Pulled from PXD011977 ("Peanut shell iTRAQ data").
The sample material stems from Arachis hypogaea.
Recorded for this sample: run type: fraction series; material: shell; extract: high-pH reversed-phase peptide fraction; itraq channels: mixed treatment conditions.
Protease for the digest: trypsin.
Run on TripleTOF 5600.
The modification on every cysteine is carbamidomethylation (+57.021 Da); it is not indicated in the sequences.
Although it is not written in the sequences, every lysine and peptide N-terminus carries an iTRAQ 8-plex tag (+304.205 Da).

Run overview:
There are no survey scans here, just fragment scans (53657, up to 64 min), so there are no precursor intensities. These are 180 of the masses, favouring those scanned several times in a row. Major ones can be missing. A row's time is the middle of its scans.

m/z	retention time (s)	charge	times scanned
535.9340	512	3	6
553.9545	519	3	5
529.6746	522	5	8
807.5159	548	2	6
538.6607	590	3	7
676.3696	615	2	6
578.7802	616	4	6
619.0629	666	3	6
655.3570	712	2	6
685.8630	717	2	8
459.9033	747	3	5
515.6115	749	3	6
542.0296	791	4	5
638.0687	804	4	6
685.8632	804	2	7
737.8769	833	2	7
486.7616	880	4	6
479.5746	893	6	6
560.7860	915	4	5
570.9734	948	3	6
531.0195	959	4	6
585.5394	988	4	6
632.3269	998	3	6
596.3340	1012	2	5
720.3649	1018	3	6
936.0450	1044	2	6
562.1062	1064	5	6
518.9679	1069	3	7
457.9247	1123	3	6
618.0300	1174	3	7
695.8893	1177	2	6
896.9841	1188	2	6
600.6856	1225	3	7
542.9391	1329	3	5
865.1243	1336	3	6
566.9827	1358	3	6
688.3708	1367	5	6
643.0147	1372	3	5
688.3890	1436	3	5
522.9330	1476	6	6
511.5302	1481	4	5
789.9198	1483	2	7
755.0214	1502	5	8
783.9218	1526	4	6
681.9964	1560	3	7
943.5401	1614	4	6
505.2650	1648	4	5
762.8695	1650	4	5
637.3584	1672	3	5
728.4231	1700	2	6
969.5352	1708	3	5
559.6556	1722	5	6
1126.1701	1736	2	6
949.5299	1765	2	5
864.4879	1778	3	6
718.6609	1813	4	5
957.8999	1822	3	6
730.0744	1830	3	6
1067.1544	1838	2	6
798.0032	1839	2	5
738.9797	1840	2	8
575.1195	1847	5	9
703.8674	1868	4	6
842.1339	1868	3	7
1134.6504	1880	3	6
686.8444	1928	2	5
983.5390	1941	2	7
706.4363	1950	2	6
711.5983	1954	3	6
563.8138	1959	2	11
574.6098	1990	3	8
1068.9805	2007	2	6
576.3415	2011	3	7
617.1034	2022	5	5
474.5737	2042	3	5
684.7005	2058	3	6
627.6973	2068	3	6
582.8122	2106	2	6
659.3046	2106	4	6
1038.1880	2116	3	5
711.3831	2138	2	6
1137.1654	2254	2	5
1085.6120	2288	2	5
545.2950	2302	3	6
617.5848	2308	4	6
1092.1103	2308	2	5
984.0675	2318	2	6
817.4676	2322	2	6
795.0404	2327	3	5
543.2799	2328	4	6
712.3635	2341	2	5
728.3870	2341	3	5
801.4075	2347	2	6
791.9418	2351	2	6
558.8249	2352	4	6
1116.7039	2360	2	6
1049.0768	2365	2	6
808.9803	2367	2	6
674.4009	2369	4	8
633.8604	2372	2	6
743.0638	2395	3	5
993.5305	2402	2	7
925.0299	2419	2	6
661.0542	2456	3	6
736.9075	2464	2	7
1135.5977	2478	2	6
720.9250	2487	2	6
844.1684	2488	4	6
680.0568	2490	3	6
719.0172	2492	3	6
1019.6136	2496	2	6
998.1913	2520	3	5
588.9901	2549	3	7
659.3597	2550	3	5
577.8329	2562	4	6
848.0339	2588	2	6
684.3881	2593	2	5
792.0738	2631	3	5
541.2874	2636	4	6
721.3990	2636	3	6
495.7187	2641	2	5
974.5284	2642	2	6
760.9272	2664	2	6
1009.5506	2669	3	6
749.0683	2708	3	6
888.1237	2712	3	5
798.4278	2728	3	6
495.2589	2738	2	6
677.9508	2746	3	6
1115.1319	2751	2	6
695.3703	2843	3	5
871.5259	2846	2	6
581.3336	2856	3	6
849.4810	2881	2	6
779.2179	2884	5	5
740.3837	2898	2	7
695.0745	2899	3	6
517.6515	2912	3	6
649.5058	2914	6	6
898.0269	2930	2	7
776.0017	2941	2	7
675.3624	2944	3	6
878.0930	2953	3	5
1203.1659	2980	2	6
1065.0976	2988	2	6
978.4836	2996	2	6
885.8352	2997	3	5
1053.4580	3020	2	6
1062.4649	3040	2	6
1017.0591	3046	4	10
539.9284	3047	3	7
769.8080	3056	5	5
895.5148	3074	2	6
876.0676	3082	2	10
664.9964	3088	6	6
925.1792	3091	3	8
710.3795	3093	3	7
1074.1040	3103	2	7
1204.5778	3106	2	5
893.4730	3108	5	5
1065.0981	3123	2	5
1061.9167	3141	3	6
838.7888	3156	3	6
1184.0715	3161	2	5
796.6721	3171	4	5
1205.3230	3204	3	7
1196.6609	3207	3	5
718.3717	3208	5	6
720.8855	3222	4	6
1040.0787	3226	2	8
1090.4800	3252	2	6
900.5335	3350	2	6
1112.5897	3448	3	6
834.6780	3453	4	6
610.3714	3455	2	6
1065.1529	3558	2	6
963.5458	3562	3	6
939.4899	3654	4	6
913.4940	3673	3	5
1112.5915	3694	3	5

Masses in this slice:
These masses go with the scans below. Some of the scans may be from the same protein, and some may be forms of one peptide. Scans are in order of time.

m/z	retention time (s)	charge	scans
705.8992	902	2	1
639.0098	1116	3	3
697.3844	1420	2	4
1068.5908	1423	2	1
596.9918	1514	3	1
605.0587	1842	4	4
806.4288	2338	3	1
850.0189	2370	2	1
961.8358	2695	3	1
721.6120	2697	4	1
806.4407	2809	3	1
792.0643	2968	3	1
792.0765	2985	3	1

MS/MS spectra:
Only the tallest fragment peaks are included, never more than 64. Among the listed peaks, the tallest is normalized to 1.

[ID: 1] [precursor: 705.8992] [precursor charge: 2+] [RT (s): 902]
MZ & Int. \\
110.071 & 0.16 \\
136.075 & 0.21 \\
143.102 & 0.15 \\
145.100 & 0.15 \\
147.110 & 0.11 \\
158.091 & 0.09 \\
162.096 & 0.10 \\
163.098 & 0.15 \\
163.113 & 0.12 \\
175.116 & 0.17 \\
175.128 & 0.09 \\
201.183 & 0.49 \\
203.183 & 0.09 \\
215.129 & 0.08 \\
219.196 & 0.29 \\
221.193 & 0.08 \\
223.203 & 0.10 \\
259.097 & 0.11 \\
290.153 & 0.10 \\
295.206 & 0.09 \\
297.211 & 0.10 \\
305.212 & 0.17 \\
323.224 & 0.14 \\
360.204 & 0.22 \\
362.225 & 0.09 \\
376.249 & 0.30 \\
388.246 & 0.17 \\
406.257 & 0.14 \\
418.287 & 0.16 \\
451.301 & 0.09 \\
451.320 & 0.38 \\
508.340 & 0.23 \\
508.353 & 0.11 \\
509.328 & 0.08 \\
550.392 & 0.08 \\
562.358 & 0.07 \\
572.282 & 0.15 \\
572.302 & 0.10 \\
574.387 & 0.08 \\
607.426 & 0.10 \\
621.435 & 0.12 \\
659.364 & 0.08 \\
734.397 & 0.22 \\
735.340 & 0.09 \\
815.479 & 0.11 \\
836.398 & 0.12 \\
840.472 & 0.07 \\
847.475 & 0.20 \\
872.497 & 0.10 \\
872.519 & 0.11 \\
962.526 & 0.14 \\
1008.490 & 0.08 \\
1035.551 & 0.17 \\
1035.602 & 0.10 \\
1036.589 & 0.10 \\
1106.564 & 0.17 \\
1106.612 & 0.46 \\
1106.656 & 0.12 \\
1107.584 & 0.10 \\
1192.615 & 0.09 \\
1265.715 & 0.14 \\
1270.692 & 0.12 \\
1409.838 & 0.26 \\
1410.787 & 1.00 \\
Proposed sequence: AYGGVLSGGAVR
Match confidence: 0.90
Source protein: 60S ribosomal protein L34 (Ahy_A04g017663, A0A445DBR2)
Explained peaks:
  175.116 y(1)+
  815.479 y(9)+
  872.497 y(10)+
  1035.551 y(11)+
  376.249 b(1)+
  158.091 y(1)-NH3+
  136.075 imm Y
  305.212 intact tag

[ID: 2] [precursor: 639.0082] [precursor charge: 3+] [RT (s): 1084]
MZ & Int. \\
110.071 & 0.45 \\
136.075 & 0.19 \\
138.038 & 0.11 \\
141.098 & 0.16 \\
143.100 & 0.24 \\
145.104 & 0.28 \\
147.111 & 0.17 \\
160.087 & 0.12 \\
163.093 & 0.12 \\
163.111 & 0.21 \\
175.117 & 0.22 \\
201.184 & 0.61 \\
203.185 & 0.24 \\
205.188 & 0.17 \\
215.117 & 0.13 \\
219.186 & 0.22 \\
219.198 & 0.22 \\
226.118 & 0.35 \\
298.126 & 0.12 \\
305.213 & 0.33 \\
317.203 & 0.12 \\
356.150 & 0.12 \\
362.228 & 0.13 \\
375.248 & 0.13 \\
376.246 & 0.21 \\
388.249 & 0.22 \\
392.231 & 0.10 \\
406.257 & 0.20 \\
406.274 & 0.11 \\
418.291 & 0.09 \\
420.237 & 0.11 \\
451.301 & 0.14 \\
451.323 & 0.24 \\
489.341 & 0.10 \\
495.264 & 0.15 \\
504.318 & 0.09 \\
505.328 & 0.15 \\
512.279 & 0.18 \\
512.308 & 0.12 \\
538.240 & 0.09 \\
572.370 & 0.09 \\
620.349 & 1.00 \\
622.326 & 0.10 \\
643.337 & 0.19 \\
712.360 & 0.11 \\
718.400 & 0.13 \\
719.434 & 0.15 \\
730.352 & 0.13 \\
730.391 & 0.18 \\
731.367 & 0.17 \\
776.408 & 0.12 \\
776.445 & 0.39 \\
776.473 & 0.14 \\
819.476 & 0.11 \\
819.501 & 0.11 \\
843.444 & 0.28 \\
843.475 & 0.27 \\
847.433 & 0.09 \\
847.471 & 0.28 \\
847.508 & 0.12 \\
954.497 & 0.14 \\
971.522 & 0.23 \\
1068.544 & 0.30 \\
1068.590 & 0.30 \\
Proposed sequence: TVDVGAPQLSMHSIR
Match confidence: 0.99
Source protein: Aspartyl aminopeptidase (Ahy_B01g054211, A0A445ATI1)
Explained peaks:
  175.117 y(1)+
  643.337 y(5)+
  730.352 y(6)+
  843.444 y(7)+
  971.522 y(8)+
  1068.544 y(9)+
  406.257 b(1)+
  505.328 b(2)+
  620.349 b(3)+
  719.434 b(4)+
  776.445 b(5)+
  847.471 b(6)+
  495.264 y(4)-NH3+
  712.360 y(6)-H2O+
  954.497 y(8)-NH3+
  819.476 a(6)+
  226.118 int(GAP)
  110.071 imm H

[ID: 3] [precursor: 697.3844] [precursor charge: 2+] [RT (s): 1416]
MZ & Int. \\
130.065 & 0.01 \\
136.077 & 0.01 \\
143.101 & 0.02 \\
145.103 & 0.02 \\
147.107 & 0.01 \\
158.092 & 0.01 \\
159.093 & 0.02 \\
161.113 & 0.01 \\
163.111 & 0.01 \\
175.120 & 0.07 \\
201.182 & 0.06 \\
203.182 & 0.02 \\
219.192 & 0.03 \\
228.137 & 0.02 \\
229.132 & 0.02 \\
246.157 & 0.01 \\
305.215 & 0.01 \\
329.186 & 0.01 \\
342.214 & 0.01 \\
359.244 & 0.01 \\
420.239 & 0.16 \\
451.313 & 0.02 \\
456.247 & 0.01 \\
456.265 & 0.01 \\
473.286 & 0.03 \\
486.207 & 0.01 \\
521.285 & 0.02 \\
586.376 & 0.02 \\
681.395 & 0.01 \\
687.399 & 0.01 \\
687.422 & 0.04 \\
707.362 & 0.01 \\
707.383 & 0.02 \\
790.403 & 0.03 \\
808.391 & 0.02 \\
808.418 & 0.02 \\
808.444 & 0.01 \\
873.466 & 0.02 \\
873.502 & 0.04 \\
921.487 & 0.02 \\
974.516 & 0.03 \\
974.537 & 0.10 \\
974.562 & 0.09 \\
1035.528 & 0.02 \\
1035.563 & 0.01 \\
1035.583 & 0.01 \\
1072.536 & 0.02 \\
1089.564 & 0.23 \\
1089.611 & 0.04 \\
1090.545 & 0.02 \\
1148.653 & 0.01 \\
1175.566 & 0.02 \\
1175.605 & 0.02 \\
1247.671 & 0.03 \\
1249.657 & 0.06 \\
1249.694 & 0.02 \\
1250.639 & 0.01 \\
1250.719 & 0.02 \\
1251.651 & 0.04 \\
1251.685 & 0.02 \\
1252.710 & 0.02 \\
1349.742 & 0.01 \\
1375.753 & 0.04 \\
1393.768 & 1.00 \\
Proposed sequence: DTWTINLAR
Match confidence: 0.99
Source protein: Leucine-rich repeat-containing N-terminal plant-type domain-containing protein (Ahy_B03g062141, A0A444ZT34)
Explained peaks:
  175.120 y(1)+
  246.157 y(2)+
  359.244 y(3)+
  473.286 y(4)+
  586.376 y(5)+
  687.422 y(6)+
  873.502 y(7)+
  974.537 y(8)+
  420.239 b(1)+
  521.285 b(2)+
  707.362 b(3)+
  808.418 b(4)+
  921.487 b(5)+
  1035.528 b(6)+
  158.092 y(1)-NH3+
  229.132 y(2)-NH3+
  342.214 y(3)-NH3+
  456.265 y(4)-NH3+
  790.403 b(4)-H2O+
  329.186 int(TIN)
  159.093 imm W
  305.215 intact tag

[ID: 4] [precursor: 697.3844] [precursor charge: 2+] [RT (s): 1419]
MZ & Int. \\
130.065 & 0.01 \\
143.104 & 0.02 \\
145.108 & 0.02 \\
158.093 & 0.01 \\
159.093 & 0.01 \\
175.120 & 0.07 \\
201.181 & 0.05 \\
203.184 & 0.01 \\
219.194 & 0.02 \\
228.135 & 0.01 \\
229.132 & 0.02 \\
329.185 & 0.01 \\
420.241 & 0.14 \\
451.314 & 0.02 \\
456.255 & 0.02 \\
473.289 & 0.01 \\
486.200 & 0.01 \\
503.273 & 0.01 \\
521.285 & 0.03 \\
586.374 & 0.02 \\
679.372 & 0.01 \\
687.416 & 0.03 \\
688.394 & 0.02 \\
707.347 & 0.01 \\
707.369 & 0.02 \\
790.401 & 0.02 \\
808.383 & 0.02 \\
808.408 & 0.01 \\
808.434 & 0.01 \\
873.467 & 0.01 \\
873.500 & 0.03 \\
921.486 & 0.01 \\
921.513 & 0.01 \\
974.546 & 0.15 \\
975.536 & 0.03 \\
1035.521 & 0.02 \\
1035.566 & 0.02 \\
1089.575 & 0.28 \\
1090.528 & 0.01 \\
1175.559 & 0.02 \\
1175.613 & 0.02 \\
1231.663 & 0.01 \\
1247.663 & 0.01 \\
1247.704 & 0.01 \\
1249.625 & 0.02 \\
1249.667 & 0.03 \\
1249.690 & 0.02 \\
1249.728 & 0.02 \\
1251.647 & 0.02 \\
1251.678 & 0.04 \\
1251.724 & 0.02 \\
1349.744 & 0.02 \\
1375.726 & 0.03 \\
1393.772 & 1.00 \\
The same precursor as scan 3 and at about the same time. Recurring here: that scan's b(5)+, b(6)+, y(1)+, y(4)+, y(5)+, y(6)+, y(7)+ and y(8)+.
Proposed sequence: DTWTINLAR
Match confidence: 0.99
Source protein: Leucine-rich repeat-containing N-terminal plant-type domain-containing protein (Ahy_B03g062141, A0A444ZT34)
Explained peaks:
  175.120 y(1)+
  473.289 y(4)+
  586.374 y(5)+
  687.416 y(6)+
  873.500 y(7)+
  974.546 y(8)+
  420.241 b(1)+
  521.285 b(2)+
  707.369 b(3)+
  808.408 b(4)+
  921.486 b(5)+
  1035.521 b(6)+
  158.093 y(1)-NH3+
  229.132 y(2)-NH3+
  456.255 y(4)-NH3+
  503.273 b(2)-H2O+
  790.401 b(4)-H2O+
  679.372 a(3)+
  688.394 p-H2O++
  1393.772 p+
  329.185 int(TIN)
  159.093 imm W

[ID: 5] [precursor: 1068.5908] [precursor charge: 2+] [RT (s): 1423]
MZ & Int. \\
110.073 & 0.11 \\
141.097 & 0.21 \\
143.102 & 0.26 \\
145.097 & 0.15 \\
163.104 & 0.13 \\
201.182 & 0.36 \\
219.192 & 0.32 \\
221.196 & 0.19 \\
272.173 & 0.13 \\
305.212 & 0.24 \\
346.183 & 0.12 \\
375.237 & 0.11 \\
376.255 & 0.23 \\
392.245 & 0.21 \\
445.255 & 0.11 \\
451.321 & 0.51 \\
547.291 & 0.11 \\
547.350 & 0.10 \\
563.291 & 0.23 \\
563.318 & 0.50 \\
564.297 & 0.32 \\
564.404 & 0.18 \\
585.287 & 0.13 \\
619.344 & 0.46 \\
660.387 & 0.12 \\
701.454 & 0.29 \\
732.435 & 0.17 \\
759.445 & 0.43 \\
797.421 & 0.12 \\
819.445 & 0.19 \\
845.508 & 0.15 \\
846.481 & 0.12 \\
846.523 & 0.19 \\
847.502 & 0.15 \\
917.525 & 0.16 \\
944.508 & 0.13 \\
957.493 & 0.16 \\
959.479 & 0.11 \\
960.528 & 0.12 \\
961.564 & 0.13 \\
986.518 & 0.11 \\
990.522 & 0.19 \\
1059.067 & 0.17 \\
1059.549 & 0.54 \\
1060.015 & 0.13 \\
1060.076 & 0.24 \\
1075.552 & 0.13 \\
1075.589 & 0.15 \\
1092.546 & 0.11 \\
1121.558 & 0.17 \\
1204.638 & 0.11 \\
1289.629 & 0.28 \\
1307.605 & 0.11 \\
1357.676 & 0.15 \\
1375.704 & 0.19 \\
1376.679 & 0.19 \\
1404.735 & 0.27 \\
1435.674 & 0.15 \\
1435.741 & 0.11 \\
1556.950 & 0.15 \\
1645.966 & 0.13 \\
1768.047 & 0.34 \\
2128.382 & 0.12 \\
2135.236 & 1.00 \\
Proposed sequence: AQDLSGNMWQHLK
Match confidence: 0.99
Source protein: GRAM domain-containing protein (Ahy_A08g038490, A0A445BTK8)
Explained peaks:
  451.321 y(1)+
  564.404 y(2)+
  701.454 y(3)+
  1404.735 y(9)+
  376.255 b(1)+
  619.344 b(3)+
  819.445 b(5)+
  990.522 b(7)+
  1121.558 b(8)+
  1435.674 b(10)+
  1289.629 b(9)-H2O+
  1060.076 p-NH3++
  110.073 imm H
  305.212 intact tag

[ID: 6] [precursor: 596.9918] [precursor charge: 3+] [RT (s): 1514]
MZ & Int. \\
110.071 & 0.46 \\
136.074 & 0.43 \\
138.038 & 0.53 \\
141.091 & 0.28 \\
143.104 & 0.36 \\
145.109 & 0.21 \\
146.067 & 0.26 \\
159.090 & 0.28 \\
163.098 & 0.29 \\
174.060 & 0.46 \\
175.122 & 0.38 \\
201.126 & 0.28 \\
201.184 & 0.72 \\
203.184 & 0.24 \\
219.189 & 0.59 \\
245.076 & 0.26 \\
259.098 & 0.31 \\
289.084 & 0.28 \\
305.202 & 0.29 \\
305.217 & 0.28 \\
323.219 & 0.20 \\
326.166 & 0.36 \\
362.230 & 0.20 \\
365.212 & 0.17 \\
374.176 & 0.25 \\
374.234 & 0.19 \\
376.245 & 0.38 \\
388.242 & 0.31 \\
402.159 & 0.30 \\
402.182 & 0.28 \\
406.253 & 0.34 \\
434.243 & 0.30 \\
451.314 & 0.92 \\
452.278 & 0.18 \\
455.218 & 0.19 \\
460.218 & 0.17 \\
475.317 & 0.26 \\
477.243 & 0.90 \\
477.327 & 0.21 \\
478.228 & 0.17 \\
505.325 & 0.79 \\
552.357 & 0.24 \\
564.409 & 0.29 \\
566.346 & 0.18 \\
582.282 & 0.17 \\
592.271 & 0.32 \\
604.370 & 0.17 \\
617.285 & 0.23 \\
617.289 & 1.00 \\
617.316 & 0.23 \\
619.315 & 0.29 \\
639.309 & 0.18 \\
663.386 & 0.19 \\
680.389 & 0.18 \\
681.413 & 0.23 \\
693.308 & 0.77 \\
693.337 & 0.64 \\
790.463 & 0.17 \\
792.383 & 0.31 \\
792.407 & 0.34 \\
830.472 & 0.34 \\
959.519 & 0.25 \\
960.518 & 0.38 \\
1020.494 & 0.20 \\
Proposed sequence: TVPLDEVIPESER picked at isotope +1
Match confidence: 0.45
Source protein: Methyltransferase FkbM domain-containing protein (Ahy_A07g034548, A0A445CC56), if the peptide is right
Explained peaks:
  175.122 y(1)+
  617.289 y(5)+
  406.253 b(1)+
  505.325 b(2)+
  830.472 b(5)+
  959.519 b(6)+
  477.327 a(2)+
  960.518 b(6)+ iso1

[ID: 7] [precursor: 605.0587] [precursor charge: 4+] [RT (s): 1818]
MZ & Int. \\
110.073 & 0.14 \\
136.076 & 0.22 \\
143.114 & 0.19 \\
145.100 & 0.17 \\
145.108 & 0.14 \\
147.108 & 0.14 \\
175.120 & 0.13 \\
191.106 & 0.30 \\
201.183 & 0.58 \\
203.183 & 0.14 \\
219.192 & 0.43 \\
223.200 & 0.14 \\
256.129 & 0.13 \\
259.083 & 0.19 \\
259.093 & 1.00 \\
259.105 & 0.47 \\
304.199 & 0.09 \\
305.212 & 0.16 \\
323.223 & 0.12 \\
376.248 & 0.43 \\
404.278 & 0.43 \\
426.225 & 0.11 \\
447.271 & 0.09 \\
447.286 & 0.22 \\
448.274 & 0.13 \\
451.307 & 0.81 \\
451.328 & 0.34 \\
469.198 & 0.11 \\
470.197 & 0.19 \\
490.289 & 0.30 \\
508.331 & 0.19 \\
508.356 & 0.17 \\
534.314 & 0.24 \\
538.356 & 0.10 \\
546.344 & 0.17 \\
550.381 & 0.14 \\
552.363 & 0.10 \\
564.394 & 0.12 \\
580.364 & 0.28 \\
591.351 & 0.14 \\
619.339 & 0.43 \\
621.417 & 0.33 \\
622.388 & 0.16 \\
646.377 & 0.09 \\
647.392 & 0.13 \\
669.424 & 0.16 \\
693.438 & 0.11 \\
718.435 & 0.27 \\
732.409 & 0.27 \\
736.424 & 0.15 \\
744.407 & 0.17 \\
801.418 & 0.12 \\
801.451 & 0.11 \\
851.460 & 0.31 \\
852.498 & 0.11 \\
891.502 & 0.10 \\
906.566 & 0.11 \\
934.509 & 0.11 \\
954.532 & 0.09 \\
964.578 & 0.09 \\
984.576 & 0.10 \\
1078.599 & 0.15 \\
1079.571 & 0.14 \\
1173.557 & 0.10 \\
Proposed sequence: ANEISVSAEEEFNIEK
Match confidence: 0.90
Source protein: V-type proton ATPase subunit E (Ahy_A03g012779, A0A445DU44)
Explained peaks:
  451.307 y(1)+
  580.364 y(2)+
  693.438 y(3)+
  376.248 b(1)+
  490.289 b(2)+
  619.339 b(3)+
  732.409 b(4)+
  801.451 b(5)-H2O+
  591.351 a(3)+
  305.212 intact tag

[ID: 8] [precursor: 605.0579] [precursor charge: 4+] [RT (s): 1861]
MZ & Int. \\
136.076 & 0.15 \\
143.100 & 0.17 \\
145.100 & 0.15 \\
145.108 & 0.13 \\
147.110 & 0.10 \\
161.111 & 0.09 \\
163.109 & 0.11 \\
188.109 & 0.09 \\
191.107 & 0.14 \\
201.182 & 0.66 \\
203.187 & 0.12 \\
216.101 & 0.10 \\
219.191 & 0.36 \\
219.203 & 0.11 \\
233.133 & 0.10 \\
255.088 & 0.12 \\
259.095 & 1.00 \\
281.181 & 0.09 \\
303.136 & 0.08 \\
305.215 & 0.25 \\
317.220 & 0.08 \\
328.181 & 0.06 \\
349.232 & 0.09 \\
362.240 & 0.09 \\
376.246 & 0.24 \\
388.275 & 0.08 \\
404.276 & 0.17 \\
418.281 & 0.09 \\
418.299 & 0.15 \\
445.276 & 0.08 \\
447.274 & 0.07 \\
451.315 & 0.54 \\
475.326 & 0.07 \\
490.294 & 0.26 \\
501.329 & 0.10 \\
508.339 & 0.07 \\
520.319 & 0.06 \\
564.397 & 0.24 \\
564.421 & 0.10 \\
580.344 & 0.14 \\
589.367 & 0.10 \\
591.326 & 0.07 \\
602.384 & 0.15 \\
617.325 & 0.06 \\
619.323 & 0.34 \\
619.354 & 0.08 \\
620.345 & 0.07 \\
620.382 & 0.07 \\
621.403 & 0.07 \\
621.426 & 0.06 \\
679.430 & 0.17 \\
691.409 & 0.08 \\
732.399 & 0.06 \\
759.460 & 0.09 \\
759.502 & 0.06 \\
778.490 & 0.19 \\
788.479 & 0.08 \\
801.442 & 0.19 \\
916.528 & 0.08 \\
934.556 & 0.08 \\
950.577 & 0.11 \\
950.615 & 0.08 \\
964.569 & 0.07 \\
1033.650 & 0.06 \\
Same precursor as scan 7. The peaks in common include scan 7's b(1)+, b(2)+ and y(1)+.
Proposed sequence: ANEISVSAEEEFNIEK
Match confidence: 0.60
Source protein: V-type proton ATPase subunit E (Ahy_A03g012779, A0A445DU44), if the peptide is right
Explained peaks:
  451.315 y(1)+
  376.246 b(1)+
  490.294 b(2)+
  801.442 b(5)-H2O+
  305.215 intact tag

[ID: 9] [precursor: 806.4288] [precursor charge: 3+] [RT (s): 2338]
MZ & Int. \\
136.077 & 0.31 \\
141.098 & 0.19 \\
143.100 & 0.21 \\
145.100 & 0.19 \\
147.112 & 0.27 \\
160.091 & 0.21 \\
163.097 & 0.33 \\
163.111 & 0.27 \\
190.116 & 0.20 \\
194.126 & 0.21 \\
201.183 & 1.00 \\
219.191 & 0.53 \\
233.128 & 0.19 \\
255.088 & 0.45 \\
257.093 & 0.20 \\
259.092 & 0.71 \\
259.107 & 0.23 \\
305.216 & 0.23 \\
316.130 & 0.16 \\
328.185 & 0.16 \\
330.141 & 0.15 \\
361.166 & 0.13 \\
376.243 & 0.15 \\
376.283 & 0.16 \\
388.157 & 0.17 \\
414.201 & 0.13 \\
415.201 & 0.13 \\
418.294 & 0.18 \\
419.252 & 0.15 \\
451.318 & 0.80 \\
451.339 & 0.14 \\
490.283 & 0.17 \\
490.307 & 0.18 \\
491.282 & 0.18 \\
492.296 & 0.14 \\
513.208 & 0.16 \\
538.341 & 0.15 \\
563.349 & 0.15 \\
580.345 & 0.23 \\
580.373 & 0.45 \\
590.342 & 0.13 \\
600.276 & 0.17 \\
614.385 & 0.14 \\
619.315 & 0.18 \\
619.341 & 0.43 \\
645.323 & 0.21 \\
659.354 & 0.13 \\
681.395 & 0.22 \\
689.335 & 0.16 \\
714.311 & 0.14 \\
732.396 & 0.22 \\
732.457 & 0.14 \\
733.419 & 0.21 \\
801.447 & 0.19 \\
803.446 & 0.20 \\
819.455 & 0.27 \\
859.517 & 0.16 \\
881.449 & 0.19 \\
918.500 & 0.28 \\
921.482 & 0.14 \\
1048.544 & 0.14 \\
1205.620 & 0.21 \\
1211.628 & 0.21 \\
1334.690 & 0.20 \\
Same neutral mass as scan 7, at another charge, but 9 min later. The peaks in common include scan 7's b(1)+, b(3)+ and y(1)+.
Proposed sequence: ANEISVSAEEEFNIEK
Match confidence: 0.90
Source protein: V-type proton ATPase subunit E (Ahy_A03g012779, A0A445DU44)
Explained peaks:
  451.318 y(1)+
  376.243 b(1)+
  619.341 b(3)+
  819.455 b(5)+
  1205.620 b(9)+
  1334.690 b(10)+
  801.447 b(5)-H2O+
  305.216 intact tag

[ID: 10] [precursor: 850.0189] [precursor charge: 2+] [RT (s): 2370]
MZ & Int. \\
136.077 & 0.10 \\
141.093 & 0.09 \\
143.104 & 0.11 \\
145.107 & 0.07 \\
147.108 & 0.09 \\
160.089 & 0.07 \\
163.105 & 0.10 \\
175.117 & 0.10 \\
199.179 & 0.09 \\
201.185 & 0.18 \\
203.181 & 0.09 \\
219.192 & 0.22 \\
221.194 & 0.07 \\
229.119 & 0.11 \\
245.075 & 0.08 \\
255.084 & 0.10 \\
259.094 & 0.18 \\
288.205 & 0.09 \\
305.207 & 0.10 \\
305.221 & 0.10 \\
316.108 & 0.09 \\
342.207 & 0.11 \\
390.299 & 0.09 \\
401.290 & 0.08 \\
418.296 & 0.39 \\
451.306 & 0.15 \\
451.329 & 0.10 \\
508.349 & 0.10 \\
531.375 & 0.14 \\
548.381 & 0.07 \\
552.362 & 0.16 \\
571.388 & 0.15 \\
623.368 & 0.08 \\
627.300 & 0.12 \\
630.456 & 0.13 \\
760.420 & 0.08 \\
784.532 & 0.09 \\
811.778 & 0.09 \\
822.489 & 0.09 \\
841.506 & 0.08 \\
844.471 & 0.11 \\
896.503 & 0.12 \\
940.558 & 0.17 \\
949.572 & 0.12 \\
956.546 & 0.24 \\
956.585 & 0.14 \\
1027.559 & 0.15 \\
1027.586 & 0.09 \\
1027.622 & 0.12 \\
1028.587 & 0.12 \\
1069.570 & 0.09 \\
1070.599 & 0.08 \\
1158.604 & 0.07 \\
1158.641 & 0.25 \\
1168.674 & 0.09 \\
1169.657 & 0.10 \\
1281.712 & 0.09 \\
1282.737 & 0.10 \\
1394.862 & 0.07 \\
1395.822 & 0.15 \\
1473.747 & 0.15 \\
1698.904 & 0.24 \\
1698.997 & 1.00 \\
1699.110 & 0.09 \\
Proposed sequence: ILVFAVEDGK
Match confidence: 0.90
Source protein: DNA damage-binding protein 1 (Ahy_A03g012983, A0A445DUK9)
Explained peaks:
  508.349 y(2)+
  623.368 y(3)+
  1069.570 y(7)+
  1168.674 y(8)+
  1281.712 y(9)+
  418.296 b(1)+
  531.375 b(2)+
  630.456 b(3)+
  390.299 a(1)+
  841.506 p-NH3++

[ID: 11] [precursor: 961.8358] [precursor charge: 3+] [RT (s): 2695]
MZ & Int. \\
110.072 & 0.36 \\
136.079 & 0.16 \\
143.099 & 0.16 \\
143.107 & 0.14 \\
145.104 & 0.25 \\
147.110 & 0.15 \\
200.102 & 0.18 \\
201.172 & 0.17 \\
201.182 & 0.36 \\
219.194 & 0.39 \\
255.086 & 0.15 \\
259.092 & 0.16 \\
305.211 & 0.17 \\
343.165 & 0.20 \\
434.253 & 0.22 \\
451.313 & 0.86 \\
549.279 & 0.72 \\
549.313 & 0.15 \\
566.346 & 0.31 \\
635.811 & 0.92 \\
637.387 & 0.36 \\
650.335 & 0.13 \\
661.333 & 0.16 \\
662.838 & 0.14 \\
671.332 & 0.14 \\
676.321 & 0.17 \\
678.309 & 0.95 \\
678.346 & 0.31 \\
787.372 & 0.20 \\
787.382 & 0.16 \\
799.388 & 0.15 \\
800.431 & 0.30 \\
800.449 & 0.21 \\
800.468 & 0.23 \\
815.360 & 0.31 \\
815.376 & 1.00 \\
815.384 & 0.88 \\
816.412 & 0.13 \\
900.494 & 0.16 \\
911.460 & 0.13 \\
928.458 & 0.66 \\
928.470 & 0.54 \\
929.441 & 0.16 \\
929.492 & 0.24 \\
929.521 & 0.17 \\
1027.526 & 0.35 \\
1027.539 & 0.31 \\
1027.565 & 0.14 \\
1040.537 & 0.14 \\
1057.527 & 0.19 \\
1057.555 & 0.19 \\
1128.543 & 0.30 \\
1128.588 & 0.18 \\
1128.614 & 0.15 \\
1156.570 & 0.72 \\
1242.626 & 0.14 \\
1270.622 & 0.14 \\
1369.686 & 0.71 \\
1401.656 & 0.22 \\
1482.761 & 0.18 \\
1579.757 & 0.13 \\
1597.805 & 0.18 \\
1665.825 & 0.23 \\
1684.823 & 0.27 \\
Proposed sequence: EDEHLVENVLDSAAQEYADK
Match confidence: 0.99
Source protein: V-type proton ATPase subunit E (Ahy_A03g012779, A0A445DU44)
Explained peaks:
  451.313 y(1)+
  566.346 y(2)+
  637.387 y(3)+
  800.449 y(4)+
  929.492 y(5)+
  1057.555 y(6)+
  1128.588 y(7)+
  1401.656 y(10)+
  434.253 b(1)+
  549.279 b(2)+
  815.384 b(4)+
  928.470 b(5)+
  1027.539 b(6)+
  1156.570 b(7)+
  1270.622 b(8)+
  635.811 b(8)++
  1369.686 b(9)+
  1482.761 b(10)+
  1597.805 b(11)+
  1684.823 b(12)+
  549.313 y(2)-NH3+
  911.460 y(5)-H2O+
  1040.537 y(6)-NH3+
  650.335 a(3)+
  1242.626 a(8)+
  200.102 int(AQ)
  110.072 imm H
  305.211 intact tag

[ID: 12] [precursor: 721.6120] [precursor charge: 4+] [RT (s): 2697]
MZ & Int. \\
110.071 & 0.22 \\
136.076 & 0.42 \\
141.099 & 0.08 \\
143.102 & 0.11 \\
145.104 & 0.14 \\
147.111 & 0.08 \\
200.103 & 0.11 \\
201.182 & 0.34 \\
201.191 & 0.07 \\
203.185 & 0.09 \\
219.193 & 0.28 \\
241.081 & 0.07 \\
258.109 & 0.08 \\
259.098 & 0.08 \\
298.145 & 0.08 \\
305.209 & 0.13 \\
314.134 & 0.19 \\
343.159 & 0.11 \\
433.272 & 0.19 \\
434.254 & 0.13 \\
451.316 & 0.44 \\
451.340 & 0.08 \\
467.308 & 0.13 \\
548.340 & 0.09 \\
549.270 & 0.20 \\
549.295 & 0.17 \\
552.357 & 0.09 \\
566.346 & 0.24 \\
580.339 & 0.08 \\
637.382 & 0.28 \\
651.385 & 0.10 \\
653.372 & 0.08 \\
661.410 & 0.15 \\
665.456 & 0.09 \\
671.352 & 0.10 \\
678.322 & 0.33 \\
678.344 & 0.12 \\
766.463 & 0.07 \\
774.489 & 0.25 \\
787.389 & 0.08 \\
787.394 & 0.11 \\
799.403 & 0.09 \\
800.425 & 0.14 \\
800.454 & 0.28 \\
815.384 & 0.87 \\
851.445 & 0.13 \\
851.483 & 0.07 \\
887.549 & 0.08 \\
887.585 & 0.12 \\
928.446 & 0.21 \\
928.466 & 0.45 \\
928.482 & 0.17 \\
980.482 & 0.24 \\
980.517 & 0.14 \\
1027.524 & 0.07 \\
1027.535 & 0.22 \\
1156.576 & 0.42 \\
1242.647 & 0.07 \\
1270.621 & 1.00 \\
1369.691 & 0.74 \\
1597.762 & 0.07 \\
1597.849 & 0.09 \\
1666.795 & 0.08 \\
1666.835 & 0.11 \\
The same neutral mass as scan 11, at another charge and at about the same time. The peaks in common include that scan's b(5)+, b(6)+, b(7)+, b(8)+, b(9)+, y(1)+, y(2)+ and y(3)+.
Proposed sequence: EDEHLVENVLDSAAQEYADK
Match confidence: 0.99
Source protein: V-type proton ATPase subunit E (Ahy_A03g012779, A0A445DU44)
Explained peaks:
  451.316 y(1)+
  566.346 y(2)+
  637.382 y(3)+
  434.254 b(1)+
  678.322 b(3)+
  815.384 b(4)+
  928.466 b(5)+
  1027.535 b(6)+
  1156.576 b(7)+
  1270.621 b(8)+
  1369.691 b(9)+
  799.403 b(11)++
  1666.835 b(12)-H2O+
  787.389 a(4)+
  200.103 int(AQ)
  258.109 int(QE)
  343.159 int(VEN)
  110.071 imm H
  136.076 imm Y

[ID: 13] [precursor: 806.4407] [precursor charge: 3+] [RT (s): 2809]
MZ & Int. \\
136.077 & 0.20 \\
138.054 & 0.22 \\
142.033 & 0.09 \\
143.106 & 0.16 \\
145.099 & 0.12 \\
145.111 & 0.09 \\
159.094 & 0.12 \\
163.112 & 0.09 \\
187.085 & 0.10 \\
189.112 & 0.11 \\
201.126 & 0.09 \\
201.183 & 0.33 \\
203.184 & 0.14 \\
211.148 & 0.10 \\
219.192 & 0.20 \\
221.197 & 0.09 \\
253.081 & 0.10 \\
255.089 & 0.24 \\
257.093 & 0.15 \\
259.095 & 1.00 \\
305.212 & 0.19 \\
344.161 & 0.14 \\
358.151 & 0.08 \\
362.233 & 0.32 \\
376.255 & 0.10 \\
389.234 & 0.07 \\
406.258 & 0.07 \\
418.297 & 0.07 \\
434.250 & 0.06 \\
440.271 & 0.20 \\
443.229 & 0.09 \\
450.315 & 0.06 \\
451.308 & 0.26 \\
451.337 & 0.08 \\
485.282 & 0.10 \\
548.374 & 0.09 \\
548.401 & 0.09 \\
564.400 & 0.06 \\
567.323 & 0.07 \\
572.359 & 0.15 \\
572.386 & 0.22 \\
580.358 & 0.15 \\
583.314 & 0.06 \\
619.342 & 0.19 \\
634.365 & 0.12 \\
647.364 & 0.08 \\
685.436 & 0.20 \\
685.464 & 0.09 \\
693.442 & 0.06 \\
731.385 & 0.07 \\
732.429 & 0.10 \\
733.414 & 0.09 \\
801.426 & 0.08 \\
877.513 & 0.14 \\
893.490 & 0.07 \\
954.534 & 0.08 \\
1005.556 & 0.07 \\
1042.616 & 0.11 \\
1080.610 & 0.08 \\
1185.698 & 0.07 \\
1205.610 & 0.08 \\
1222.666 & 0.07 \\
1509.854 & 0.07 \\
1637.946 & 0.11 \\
The same neutral mass as scan 7, at another charge, but 17 min later. Recurring here: scan 7's b(1)+, b(3)+, y(2)+ and y(3)+.
Proposed sequence: ANEISVSAEEEFNIEK
Match confidence: 0.90
Source protein: V-type proton ATPase subunit E (Ahy_A03g012779, A0A445DU44)
Explained peaks:
  580.358 y(2)+
  693.442 y(3)+
  376.255 b(1)+
  619.342 b(3)+
  732.429 b(4)+
  1005.556 b(7)+
  1205.610 b(9)+
  801.426 b(5)-H2O+
  305.212 intact tag

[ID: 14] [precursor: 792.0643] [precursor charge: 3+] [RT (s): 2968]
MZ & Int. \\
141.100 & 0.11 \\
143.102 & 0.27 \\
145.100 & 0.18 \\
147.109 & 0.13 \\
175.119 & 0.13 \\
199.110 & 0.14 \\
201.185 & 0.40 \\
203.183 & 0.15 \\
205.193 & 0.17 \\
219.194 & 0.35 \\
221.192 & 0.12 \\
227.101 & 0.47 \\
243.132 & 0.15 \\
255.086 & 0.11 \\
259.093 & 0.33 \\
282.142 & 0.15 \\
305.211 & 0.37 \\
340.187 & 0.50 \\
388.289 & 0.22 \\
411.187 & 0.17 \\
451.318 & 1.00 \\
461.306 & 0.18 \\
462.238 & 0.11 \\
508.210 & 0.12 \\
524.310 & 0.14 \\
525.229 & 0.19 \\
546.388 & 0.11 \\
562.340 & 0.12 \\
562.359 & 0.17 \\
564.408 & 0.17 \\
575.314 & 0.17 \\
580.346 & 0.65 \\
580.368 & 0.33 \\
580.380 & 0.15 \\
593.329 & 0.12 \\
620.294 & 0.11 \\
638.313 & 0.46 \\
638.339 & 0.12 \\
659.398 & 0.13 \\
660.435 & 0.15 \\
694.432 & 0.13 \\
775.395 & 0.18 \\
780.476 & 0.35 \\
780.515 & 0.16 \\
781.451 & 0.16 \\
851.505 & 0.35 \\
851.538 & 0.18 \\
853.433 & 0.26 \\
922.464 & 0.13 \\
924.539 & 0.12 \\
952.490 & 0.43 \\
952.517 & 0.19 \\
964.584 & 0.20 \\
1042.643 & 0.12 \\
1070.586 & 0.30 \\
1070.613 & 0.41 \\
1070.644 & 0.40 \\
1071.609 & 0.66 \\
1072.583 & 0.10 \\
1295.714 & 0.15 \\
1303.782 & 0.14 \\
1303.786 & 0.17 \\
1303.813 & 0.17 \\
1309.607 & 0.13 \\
Proposed sequence: FQESGVIEEEFAEIGTER
Match confidence: 0.90
Source protein: soluble epoxide hydrolase (Ahy_B01g055625, A0A445AWT6)
Explained peaks:
  175.119 y(1)+
  462.238 y(4)+
  575.314 y(5)+
  775.395 y(7)+
  922.464 y(8)+
  1309.607 y(11)+
  580.346 b(2)+
  853.433 b(5)+
  952.517 b(6)+
  562.340 b(2)-H2O+
  305.211 intact tag

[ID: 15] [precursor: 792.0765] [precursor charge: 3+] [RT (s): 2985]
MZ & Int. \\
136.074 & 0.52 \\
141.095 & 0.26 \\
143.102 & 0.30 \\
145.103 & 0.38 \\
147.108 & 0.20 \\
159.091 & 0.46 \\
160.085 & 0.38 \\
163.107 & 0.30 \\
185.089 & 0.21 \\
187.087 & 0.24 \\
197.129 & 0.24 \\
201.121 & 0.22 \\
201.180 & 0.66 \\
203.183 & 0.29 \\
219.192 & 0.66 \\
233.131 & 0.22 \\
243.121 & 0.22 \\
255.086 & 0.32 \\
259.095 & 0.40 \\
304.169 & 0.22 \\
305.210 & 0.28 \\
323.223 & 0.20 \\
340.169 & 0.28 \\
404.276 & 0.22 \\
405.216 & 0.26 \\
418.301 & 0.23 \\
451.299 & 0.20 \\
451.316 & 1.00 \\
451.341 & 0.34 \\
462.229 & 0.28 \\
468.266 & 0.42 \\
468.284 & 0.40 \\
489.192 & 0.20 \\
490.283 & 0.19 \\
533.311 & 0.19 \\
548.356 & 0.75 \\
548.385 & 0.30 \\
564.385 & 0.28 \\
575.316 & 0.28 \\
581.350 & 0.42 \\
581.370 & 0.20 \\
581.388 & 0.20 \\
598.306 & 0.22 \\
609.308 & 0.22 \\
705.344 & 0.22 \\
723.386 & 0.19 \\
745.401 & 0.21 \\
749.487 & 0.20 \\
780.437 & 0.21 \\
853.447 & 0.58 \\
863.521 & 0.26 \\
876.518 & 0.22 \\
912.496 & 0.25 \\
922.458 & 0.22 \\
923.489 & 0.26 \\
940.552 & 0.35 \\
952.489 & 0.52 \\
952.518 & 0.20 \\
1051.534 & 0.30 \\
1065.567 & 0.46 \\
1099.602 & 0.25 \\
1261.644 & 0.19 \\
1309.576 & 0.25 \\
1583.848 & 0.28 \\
The same precursor as scan 14 and at about the same time. Shared peaks include that scan's b(5)+, b(6)+, y(4)+, y(5)+ and y(8)+.
Proposed sequence: FQESGVIEEEFAEIGTER
Match confidence: 0.90
Source protein: soluble epoxide hydrolase (Ahy_B01g055625, A0A445AWT6)
Explained peaks:
  405.216 y(3)+
  462.229 y(4)+
  575.316 y(5)+
  922.458 y(8)+
  1309.576 y(11)+
  853.447 b(5)+
  952.518 b(6)+

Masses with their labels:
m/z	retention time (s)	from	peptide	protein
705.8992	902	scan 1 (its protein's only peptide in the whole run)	AYGGVLSGGAVR	60S ribosomal protein L34 (A0A445DBR2) (rests on one peptide)
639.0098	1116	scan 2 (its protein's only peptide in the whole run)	TVDVGAPQLSMHSIR	Aspartyl aminopeptidase (A0A445ATI1) (rests on one peptide)
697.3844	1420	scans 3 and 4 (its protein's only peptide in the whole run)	DTWTINLAR	Leucine-rich repeat-containing N-terminal plant-type domain-containing protein (A0A444ZT34) (rests on one peptide)
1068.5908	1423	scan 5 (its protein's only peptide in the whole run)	AQDLSGNMWQHLK	GRAM domain-containing protein (A0A445BTK8) (rests on one peptide)
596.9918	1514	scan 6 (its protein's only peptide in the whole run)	TVPLDEVIPESER picked at isotope +1 (only a guess)	Methyltransferase FkbM domain-containing protein (A0A445CC56), if the peptide is right (rests on one peptide)
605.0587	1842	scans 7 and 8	ANEISVSAEEEFNIEK	V-type proton ATPase subunit E (A0A445DU44)
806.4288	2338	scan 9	ANEISVSAEEEFNIEK	V-type proton ATPase subunit E (A0A445DU44)
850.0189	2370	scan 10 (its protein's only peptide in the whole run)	ILVFAVEDGK	DNA damage-binding protein 1 (A0A445DUK9) (rests on one peptide)
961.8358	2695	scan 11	EDEHLVENVLDSAAQEYADK	V-type proton ATPase subunit E (A0A445DU44)
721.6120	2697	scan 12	EDEHLVENVLDSAAQEYADK	V-type proton ATPase subunit E (A0A445DU44)
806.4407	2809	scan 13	ANEISVSAEEEFNIEK	V-type proton ATPase subunit E (A0A445DU44)
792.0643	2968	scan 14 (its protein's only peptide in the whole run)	FQESGVIEEEFAEIGTER	soluble epoxide hydrolase (A0A445AWT6) (rests on one peptide)
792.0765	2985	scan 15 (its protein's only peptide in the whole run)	FQESGVIEEEFAEIGTER	soluble epoxide hydrolase (A0A445AWT6) (rests on one peptide)

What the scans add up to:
- Scans 7, 9, 11, 12 and 13: 2 peptides of V-type proton ATPase subunit E (Ahy_A03g012779, A0A445DU44). These scans cover residues 25-40 and 137-156 of its 230 residues. Scan 8 may belong here too.